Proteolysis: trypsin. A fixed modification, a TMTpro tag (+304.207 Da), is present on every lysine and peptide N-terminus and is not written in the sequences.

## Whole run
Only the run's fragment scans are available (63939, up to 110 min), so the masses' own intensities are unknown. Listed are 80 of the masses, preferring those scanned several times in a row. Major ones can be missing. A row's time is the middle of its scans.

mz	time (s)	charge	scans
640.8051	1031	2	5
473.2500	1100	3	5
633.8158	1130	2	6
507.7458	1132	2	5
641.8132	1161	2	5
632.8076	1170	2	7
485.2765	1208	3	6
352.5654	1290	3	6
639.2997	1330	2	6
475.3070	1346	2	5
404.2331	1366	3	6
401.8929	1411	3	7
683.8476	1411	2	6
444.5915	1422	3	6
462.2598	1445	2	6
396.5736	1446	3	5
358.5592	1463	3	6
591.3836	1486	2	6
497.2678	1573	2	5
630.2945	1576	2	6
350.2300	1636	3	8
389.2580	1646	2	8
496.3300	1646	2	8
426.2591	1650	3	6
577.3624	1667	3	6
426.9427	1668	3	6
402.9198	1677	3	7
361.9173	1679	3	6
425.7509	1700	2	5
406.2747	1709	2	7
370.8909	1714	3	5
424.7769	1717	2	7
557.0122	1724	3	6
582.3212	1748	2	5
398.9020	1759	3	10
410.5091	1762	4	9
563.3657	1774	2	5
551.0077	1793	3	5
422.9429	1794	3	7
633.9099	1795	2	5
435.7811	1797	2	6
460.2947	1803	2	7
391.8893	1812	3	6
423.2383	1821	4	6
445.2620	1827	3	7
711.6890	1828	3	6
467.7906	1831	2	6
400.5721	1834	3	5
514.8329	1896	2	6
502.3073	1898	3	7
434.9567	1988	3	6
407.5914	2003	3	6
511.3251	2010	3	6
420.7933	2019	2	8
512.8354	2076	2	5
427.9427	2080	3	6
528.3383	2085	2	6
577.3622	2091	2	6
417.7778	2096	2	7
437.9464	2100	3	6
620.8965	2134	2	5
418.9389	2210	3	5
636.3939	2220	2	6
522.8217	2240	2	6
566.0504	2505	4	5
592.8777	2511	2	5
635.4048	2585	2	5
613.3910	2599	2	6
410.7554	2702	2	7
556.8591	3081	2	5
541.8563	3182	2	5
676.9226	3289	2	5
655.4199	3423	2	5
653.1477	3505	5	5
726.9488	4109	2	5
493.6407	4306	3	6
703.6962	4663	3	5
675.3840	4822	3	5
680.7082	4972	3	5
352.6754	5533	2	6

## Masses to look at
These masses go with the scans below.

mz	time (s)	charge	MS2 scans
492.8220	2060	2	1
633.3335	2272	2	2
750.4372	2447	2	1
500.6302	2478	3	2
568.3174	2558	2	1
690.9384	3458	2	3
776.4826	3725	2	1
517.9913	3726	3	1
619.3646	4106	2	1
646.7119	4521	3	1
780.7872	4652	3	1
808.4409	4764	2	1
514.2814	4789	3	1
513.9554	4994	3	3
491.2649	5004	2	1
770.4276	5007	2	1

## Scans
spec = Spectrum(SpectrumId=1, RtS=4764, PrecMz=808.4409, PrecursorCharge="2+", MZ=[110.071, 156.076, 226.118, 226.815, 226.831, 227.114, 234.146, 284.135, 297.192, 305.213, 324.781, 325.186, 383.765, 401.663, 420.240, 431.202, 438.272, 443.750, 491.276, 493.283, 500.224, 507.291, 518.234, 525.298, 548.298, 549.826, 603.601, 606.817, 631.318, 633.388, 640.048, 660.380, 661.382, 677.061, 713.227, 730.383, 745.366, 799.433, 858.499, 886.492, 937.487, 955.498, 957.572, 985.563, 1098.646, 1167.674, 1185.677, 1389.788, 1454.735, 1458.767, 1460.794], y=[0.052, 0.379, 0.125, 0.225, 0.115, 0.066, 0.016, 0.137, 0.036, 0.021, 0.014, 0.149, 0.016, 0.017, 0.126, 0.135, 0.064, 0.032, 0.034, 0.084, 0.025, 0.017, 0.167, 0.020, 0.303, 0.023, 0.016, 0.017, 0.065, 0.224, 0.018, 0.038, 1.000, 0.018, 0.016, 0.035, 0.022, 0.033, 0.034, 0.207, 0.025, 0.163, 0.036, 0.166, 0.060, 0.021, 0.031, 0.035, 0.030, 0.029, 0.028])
Interpretation: DAGIPQVLSFGAH
Confidence: high, 99%
Lower-ranked matches: none
Peak assignments: 110.071 is imm. H; 156.076 is y1; 226.118 is PQ internal; 227.114 is y2; 284.135 is y3; 305.213 is cleaved tag; 325.186 is PQV internal; 420.240 is b1; 431.202 is y4; 438.272 is IPQV internal; 491.276 is b2; 500.224 is y5-H2O; 518.234 is y5; 525.298 is PQVLS internal; 548.298 is b3; 631.318 is y6; 633.388 is a4; 661.382 is b4; 730.383 is y7; 799.433 is precursor-H2O(2+); 858.499 is a6; 886.492 is b6; 937.487 is y9-H2O; 955.498 is y9; 957.572 is a7; 985.563 is b7; 1098.646 is b8; 1167.674 is b9-H2O; 1185.677 is b9; 1460.794 is b12

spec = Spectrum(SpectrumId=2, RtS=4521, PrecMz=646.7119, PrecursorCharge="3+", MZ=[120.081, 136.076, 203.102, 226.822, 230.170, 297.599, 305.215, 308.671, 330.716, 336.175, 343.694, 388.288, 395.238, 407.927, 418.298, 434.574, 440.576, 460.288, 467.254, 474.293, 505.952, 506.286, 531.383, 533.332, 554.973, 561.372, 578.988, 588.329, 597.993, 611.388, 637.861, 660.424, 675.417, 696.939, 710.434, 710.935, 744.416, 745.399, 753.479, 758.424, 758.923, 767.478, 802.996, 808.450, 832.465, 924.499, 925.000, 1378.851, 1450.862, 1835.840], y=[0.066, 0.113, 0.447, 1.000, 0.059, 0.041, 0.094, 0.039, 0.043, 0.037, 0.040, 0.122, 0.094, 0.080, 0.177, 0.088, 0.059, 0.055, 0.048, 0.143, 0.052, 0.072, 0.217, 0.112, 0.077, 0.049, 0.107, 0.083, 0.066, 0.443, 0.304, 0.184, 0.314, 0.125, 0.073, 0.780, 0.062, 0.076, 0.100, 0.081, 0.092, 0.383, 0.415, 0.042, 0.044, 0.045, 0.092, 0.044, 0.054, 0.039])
Interpretation: LLEEKQAIAMPS
Confidence: high, 99%
Lower-ranked matches: none
Peak assignments: 203.102 is y2; 305.215 is cleaved tag; 418.298 is b1; 531.383 is b2; 611.388 is b5(2+); 660.424 is b3; 675.417 is b6(2+); 710.935 is b7(2+); 767.478 is b8(2+); 802.996 is b9(2+)

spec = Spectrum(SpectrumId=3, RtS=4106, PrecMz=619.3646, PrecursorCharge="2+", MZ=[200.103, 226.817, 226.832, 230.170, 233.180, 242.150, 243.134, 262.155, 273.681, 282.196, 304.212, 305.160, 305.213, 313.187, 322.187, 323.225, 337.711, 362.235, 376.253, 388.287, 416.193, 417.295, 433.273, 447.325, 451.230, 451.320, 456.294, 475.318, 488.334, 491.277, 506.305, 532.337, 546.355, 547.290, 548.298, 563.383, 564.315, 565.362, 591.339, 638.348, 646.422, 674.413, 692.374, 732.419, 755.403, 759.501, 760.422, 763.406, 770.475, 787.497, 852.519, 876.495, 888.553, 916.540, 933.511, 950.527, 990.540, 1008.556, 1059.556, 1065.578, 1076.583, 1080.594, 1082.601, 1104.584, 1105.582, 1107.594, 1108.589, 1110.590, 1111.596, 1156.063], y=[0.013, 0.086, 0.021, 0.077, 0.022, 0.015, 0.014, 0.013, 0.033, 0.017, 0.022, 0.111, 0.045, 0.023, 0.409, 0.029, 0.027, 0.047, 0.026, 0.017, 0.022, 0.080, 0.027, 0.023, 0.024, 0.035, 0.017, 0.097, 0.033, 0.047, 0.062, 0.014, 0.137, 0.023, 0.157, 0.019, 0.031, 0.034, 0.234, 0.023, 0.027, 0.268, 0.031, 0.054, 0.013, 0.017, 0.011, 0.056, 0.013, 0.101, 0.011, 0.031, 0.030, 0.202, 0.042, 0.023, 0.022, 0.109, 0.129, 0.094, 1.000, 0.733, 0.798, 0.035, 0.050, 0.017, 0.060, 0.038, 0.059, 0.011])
Interpretation: GLAQLEFR
Confidence: high, 99%
Lower-ranked matches: none
Peak assignments: 305.160 is y2-NH3; 305.213 is cleaved tag; 313.187 is LAQ internal; 322.187 is y2; 362.235 is b1; 447.325 is a2; 451.230 is y3; 475.318 is b2; 546.355 is b3; 547.290 is y4-NH3; 564.315 is y4; 646.422 is a4; 674.413 is b4; 692.374 is y5; 759.501 is a5; 763.406 is y6; 770.475 is b5-NH3; 787.497 is b5; 876.495 is y7; 916.540 is b6

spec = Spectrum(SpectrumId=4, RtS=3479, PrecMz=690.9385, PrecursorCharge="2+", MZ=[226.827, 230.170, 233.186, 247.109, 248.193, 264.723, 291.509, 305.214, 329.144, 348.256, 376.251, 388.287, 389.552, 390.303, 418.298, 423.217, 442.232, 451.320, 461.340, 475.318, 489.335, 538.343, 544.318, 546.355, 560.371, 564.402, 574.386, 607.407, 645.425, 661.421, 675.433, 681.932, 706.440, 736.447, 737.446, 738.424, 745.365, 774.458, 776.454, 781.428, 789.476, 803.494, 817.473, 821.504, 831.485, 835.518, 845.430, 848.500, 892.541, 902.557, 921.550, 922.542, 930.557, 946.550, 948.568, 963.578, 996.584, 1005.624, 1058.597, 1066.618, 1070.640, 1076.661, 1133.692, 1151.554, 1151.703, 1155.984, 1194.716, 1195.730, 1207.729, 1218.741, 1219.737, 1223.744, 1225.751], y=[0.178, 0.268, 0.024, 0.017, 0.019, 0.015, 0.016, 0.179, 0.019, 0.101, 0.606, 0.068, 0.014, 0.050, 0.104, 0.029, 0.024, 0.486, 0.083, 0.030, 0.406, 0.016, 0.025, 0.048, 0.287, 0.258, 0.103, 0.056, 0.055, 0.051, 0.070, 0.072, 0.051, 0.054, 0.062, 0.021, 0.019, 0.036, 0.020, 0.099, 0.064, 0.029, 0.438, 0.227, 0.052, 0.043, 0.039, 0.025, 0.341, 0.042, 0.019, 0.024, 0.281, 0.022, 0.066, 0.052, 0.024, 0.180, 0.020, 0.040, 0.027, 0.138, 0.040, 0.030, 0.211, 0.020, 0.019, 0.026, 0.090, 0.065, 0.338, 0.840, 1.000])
Interpretation: ALGVGEVK
Confidence: medium, 75%
Lower-ranked matches: none
Peak assignments: 305.214 is cleaved tag; 348.256 is a1; 376.251 is b1; 451.320 is y1; 461.340 is a2; 489.335 is b2; 546.355 is b3; 645.425 is b4; 661.421 is y3-H2O; 681.932 is precursor-H2O(2+); 736.447 is y4; 803.494 is a6; 831.485 is b6; 835.518 is y5; 892.541 is y6; 902.557 is a7; 930.557 is b7; 1005.624 is y7

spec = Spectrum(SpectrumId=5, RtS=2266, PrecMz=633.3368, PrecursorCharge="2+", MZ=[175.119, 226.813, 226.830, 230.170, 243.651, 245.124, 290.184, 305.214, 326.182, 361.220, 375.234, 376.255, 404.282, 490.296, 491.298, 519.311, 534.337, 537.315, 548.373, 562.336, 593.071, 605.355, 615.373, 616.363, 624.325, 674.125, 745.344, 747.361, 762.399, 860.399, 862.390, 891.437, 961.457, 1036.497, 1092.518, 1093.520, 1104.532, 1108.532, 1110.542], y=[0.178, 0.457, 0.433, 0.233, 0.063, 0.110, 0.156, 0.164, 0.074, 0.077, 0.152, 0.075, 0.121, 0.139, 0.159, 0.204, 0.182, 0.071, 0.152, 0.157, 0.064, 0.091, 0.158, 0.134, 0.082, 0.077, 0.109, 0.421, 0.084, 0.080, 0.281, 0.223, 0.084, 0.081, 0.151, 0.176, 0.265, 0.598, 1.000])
Interpretation: VN[Deamidated]DQEISR
Confidence: high, 99%
Lower-ranked matches: none
Peak assignments: 175.119 is y1; 245.124 is y2-NH3; 305.214 is cleaved tag; 375.234 is y3; 404.282 is b1; 519.311 is b2; 624.325 is precursor-H2O(2+); 747.361 is y6; 762.399 is b4; 862.390 is y7; 891.437 is b5

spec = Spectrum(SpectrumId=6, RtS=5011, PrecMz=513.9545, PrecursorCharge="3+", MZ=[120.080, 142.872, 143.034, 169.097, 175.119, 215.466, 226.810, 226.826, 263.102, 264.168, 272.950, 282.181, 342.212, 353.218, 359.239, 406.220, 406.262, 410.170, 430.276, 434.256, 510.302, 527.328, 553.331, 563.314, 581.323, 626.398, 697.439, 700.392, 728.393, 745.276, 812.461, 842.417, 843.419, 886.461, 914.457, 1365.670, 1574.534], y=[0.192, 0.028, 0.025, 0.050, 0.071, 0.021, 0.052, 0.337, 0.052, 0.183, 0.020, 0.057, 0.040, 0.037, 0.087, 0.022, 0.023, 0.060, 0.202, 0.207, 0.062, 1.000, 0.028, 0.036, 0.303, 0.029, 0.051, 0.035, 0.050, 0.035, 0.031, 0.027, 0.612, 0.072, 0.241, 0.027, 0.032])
Interpretation: EFFDAVPALAR
Confidence: high, 99%
Lower-ranked matches: none
Peak assignments: 120.080 is imm. F; 169.097 is PA internal; 175.119 is y1; 263.102 is FD internal; 264.168 is y5(2+); 282.181 is PAL internal; 342.212 is y3-NH3; 353.218 is PALA internal; 359.239 is y3; 406.262 is a1; 410.170 is FFD internal; 430.276 is y4; 434.256 is b1; 510.302 is y5-NH3; 527.328 is y5; 553.331 is a2; 563.314 is b2-H2O; 581.323 is b2; 626.398 is y6; 697.439 is y7; 700.392 is a3; 728.393 is b3; 812.461 is y8; 843.419 is b4; 886.461 is a5; 914.457 is b5

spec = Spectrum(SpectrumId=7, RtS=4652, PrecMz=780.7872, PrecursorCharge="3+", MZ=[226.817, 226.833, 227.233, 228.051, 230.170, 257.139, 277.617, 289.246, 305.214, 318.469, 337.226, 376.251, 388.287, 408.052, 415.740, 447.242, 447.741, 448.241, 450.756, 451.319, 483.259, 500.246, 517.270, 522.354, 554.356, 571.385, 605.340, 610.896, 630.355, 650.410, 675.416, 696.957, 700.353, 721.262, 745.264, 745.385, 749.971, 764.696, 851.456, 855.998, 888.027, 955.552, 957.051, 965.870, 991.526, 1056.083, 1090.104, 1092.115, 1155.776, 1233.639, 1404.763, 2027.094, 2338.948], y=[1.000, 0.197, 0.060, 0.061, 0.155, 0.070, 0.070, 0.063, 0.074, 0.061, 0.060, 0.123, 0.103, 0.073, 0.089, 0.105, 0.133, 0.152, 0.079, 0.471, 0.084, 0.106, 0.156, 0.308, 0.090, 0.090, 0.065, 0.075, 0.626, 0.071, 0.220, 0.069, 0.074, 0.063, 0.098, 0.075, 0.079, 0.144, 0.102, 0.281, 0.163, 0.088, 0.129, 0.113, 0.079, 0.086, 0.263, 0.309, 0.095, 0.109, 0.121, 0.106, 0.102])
Interpretation: QLEKLEFVDLPASSR
Confidence: fairly high, 85%
Lower-ranked matches: none
Peak assignments: 305.214 is cleaved tag; 500.246 is y5-NH3; 517.270 is y5; 554.356 is b4(2+); 610.896 is b5(2+); 630.355 is y6; 675.416 is b6(2+); 745.385 is y7; 855.998 is b9(2+); 991.526 is y9; 1233.639 is y11

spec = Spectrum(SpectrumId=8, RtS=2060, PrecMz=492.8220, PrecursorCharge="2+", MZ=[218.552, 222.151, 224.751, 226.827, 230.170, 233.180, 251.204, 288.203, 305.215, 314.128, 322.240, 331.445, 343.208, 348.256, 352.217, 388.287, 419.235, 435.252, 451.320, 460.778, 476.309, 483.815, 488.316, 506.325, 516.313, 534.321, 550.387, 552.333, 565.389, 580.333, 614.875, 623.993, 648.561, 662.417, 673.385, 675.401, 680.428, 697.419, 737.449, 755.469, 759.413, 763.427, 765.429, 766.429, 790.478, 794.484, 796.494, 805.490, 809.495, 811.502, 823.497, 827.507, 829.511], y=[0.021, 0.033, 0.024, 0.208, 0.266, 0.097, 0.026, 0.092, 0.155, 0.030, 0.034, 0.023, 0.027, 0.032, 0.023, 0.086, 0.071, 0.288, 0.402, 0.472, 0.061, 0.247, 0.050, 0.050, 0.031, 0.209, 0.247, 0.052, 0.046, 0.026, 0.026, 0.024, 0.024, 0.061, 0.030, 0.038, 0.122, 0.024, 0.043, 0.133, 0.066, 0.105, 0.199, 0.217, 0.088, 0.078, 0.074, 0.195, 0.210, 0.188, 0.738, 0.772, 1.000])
Interpretation: unidentified

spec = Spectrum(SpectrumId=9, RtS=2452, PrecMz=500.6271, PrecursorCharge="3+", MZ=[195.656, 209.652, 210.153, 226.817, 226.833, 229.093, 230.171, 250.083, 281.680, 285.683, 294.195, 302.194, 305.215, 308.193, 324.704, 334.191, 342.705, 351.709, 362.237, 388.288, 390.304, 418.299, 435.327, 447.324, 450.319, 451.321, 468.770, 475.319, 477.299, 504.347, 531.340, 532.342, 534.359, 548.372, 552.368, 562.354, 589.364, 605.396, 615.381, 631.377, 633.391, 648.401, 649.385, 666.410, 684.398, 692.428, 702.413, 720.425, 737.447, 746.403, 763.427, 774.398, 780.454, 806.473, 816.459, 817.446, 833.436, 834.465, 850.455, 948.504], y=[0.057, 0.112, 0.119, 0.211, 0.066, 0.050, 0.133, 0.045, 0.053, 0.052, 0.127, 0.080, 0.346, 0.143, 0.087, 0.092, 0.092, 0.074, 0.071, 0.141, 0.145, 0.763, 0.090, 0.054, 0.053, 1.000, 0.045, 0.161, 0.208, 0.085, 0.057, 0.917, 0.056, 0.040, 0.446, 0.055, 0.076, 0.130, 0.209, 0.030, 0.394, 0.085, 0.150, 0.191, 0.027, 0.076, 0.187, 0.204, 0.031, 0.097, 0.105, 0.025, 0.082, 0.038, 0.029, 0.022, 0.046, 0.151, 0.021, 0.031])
Interpretation: LNTSNNTK
Confidence: high, 99%
Lower-ranked matches: none
Peak assignments: 229.093 is NN internal; 305.215 is cleaved tag; 324.704 is y3-H2O(2+); 390.304 is a1; 418.299 is b1; 451.321 is y1; 504.347 is a2; 532.342 is b2; 534.359 is y2-H2O; 552.368 is y2; 605.396 is a3; 615.381 is b3-H2O; 633.391 is b3; 648.401 is y3-H2O; 649.385 is y3-NH3; 666.410 is y3; 692.428 is a4; 702.413 is b4-H2O; 720.425 is b4; 763.427 is y4-NH3; 780.454 is y4; 806.473 is a5; 816.459 is b5-H2O; 817.446 is b5-NH3; 834.465 is b5; 850.455 is y5-NH3; 948.504 is b6

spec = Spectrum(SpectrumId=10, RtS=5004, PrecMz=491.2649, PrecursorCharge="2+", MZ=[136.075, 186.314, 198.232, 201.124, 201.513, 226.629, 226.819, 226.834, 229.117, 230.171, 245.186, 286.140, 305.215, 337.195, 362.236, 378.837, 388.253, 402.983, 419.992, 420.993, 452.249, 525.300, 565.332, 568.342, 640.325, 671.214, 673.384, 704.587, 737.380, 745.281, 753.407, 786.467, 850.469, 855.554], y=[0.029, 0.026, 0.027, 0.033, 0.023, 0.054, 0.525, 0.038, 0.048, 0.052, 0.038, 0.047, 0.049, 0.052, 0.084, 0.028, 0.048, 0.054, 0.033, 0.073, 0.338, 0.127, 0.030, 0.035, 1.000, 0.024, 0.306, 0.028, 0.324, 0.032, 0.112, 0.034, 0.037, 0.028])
Interpretation: no confident match

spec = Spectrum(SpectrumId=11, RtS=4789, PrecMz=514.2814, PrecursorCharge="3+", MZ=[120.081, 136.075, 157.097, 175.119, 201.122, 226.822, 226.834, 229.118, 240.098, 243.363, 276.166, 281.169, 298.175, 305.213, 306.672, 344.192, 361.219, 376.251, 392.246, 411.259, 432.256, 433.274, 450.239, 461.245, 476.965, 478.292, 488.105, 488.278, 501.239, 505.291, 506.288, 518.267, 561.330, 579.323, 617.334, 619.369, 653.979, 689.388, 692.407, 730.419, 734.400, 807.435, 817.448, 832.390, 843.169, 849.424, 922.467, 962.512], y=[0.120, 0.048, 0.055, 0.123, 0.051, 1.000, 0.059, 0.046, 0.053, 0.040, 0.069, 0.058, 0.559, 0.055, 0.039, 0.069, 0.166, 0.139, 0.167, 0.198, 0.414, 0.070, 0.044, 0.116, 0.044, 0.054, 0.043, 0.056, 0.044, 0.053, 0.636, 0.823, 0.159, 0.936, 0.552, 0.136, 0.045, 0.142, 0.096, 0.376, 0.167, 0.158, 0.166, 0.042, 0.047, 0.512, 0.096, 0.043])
Interpretation: SNLDDIFASVR
Confidence: high, 99%
Lower-ranked matches: none
Peak assignments: 120.081 is imm. F; 175.119 is y1; 201.122 is LD-CO internal; 229.118 is LD internal; 305.213 is cleaved tag; 344.192 is y3-NH3; 361.219 is y3; 392.246 is b1; 432.256 is y4; 478.292 is a2; 488.278 is b2-H2O; 506.288 is b2; 579.323 is y5; 619.369 is b3; 692.407 is y6; 734.400 is b4; 807.435 is y7; 849.424 is b5; 922.467 is y8; 962.512 is b6

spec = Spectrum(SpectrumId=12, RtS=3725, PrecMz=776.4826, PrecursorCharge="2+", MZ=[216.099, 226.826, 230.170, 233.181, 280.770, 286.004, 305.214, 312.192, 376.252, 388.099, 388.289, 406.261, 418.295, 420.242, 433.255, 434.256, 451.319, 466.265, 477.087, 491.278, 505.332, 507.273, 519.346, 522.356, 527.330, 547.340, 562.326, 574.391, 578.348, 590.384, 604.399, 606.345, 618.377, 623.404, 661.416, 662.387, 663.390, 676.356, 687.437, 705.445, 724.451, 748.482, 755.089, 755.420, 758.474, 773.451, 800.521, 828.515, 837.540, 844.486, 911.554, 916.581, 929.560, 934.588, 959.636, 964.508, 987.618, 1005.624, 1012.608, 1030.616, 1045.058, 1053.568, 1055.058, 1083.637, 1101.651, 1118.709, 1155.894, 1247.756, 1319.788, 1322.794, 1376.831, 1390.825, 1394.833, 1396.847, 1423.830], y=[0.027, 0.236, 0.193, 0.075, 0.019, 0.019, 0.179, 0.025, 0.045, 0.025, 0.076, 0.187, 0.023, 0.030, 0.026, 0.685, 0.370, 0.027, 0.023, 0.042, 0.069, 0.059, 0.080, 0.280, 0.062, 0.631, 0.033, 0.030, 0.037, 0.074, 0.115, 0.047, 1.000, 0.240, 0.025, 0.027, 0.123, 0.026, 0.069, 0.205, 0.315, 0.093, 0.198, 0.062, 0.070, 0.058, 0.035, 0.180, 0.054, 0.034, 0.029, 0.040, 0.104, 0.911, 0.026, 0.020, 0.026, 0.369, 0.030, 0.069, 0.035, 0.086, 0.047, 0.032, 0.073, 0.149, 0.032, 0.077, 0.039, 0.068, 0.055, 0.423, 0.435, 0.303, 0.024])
Interpretation: EIAPLTTAK
Confidence: high, 99%
Lower-ranked matches: none
Peak assignments: 305.214 is cleaved tag; 312.192 is PLT internal; 406.261 is a1; 434.256 is b1; 451.319 is y1; 505.332 is y2-NH3; 519.346 is a2; 522.356 is y2; 547.340 is b2; 590.384 is a3; 618.377 is b3; 623.404 is y3; 724.451 is y4; 800.521 is a5; 828.515 is b5; 837.540 is y5; 911.554 is b6-H2O; 916.581 is y6-H2O; 929.560 is b6; 934.588 is y6; 987.618 is y7-H2O; 1005.624 is y7; 1030.616 is b7; 1083.637 is b8-H2O; 1101.651 is b8; 1118.709 is y8

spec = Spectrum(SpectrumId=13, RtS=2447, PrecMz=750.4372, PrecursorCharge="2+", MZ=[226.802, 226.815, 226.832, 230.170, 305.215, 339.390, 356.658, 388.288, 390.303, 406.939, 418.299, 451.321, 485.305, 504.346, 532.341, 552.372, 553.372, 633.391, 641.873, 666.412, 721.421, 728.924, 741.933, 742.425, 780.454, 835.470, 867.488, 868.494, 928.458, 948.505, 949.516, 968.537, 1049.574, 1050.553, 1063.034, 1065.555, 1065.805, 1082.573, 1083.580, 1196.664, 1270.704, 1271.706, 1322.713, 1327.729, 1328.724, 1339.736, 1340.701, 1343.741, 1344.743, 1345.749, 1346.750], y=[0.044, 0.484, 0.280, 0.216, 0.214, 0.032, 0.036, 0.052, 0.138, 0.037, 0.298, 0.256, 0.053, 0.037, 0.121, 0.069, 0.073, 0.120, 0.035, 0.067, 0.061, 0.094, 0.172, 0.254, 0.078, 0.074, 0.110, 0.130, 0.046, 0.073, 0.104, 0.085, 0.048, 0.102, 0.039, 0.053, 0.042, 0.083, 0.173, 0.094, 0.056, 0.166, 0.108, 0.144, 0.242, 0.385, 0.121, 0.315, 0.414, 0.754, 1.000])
The same neutral mass as scan 9, at another charge and at about the same time. The peaks in common include scan 9's b1, b2, b3, b6, y1, y2, y3 and y4.
Interpretation: LNTSNNTK
Confidence: high, 99%
Lower-ranked matches: none
Peak assignments: 305.215 is cleaved tag; 390.303 is a1; 418.299 is b1; 451.321 is y1; 504.346 is a2; 532.341 is b2; 552.372 is y2; 633.391 is b3; 666.412 is y3; 741.933 is precursor-NH3(2+); 780.454 is y4; 867.488 is y5; 948.505 is b6; 968.537 is y6; 1065.555 is y7-NH3; 1082.573 is y7

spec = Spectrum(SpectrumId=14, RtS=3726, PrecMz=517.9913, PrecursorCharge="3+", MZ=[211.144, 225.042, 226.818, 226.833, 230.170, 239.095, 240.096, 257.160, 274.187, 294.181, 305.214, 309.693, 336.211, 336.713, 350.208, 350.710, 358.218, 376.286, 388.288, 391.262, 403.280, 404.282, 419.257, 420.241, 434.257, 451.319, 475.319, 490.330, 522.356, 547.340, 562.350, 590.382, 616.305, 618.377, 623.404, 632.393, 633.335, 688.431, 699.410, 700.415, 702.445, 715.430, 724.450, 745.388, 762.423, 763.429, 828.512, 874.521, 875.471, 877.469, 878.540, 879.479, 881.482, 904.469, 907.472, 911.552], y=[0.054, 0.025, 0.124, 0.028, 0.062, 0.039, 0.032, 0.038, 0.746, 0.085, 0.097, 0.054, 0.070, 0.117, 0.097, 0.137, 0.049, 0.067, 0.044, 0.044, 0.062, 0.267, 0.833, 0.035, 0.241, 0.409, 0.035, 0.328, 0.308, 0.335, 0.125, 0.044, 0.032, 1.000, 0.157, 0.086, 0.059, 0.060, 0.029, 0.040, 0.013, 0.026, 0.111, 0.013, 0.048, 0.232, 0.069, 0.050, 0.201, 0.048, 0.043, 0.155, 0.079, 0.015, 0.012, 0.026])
Same neutral mass as scan 12, at another charge and at about the same time. The peaks in common include that scan's b1, b2, b3, b5, y1, y2, y3 and y4.
Interpretation: EIAPLTTAK
Confidence: high, 99%
Lower-ranked matches: none
Peak assignments: 305.214 is cleaved tag; 434.257 is b1; 451.319 is y1; 522.356 is y2; 547.340 is b2; 590.382 is a3; 618.377 is b3; 623.404 is y3; 715.430 is b4; 724.450 is y4; 828.512 is b5; 911.552 is b6-H2O

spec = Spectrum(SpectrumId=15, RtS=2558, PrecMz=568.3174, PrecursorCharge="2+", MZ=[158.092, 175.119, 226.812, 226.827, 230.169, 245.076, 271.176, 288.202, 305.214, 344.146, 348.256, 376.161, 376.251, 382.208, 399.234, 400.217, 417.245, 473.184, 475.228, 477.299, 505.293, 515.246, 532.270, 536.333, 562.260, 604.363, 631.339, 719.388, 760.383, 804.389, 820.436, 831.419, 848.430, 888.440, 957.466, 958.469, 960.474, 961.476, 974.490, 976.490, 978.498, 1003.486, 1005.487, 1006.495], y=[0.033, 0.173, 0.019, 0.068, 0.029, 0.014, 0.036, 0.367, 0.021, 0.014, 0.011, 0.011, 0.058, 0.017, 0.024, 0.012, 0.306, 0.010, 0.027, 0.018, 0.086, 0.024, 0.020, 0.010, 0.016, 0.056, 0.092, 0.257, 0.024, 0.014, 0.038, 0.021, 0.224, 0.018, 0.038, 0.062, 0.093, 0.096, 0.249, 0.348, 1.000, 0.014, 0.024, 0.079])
Interpretation: AEVDEIR
Confidence: high, 99%
Lower-ranked matches: none
Peak assignments: 158.092 is y1-NH3; 175.119 is y1; 245.076 is DE internal; 271.176 is y2-NH3; 288.202 is y2; 305.214 is cleaved tag; 344.146 is EVD internal; 348.256 is a1; 376.251 is b1; 399.234 is y3-H2O; 400.217 is y3-NH3; 417.245 is y3; 473.184 is EVDE internal; 477.299 is a2; 505.293 is b2; 515.246 is y4-NH3; 532.270 is y4; 604.363 is b3; 631.339 is y5; 719.388 is b4; 760.383 is y6; 820.436 is a5; 848.430 is b5

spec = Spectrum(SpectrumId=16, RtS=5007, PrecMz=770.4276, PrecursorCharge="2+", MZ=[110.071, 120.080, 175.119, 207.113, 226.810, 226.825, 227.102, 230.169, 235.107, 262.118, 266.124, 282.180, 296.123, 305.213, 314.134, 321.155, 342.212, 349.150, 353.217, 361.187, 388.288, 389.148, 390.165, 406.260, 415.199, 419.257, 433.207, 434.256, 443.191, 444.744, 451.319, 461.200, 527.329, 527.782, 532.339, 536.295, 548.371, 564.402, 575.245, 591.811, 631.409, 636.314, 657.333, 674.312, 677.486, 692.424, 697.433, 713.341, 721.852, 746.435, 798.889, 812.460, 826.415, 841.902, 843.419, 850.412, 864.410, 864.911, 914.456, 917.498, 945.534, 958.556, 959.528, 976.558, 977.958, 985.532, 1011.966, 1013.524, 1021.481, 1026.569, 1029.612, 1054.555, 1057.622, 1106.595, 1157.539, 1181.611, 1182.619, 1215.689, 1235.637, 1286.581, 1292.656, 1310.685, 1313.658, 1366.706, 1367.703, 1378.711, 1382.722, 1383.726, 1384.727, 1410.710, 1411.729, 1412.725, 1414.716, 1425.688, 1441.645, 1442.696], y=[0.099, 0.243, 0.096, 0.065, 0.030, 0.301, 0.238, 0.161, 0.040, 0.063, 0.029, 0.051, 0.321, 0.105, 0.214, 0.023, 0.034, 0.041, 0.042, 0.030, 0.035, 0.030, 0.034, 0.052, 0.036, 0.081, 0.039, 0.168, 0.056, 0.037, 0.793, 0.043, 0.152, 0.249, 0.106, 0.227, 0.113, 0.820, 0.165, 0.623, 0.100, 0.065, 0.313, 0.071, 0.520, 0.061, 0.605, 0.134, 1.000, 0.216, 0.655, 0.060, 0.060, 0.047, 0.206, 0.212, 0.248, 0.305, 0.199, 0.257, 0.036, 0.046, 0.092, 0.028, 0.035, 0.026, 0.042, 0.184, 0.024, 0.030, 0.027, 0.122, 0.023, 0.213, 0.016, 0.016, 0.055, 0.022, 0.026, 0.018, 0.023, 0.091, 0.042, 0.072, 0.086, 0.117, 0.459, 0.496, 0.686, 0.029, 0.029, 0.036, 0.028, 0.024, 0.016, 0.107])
Same neutral mass as scan 6, in a different charge state and at about the same time. Recurring here: that scan's b1, b4, b5, y1, y5, y7 and y8.
Interpretation: EFFDAVPALAR
Confidence: high, 99%
Lower-ranked matches: none
Peak assignments: 120.080 is imm. F; 175.119 is y1; 305.213 is cleaved tag; 342.212 is y3-NH3; 406.260 is a1; 434.256 is b1; 527.329 is y5; 697.433 is y7; 812.460 is y8; 843.419 is b4; 914.456 is b5; 959.528 is y9; 985.532 is a6; 1013.524 is b6; 1106.595 is y10; 1181.611 is b8

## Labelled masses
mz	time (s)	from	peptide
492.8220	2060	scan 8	unknown
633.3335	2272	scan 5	VN[Deamidated]DQEISR
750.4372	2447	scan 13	LNTSNNTK
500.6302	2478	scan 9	LNTSNNTK
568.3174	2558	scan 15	AEVDEIR
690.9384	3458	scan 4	ALGVGEVK (uncertain)
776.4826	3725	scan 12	EIAPLTTAK
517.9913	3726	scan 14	EIAPLTTAK
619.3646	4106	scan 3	GLAQLEFR
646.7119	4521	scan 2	LLEEKQAIAMPS
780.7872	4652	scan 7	QLEKLEFVDLPASSR
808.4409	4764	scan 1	DAGIPQVLSFGAH
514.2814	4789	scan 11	SNLDDIFASVR
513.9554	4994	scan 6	EFFDAVPALAR
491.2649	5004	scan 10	unknown
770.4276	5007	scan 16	EFFDAVPALAR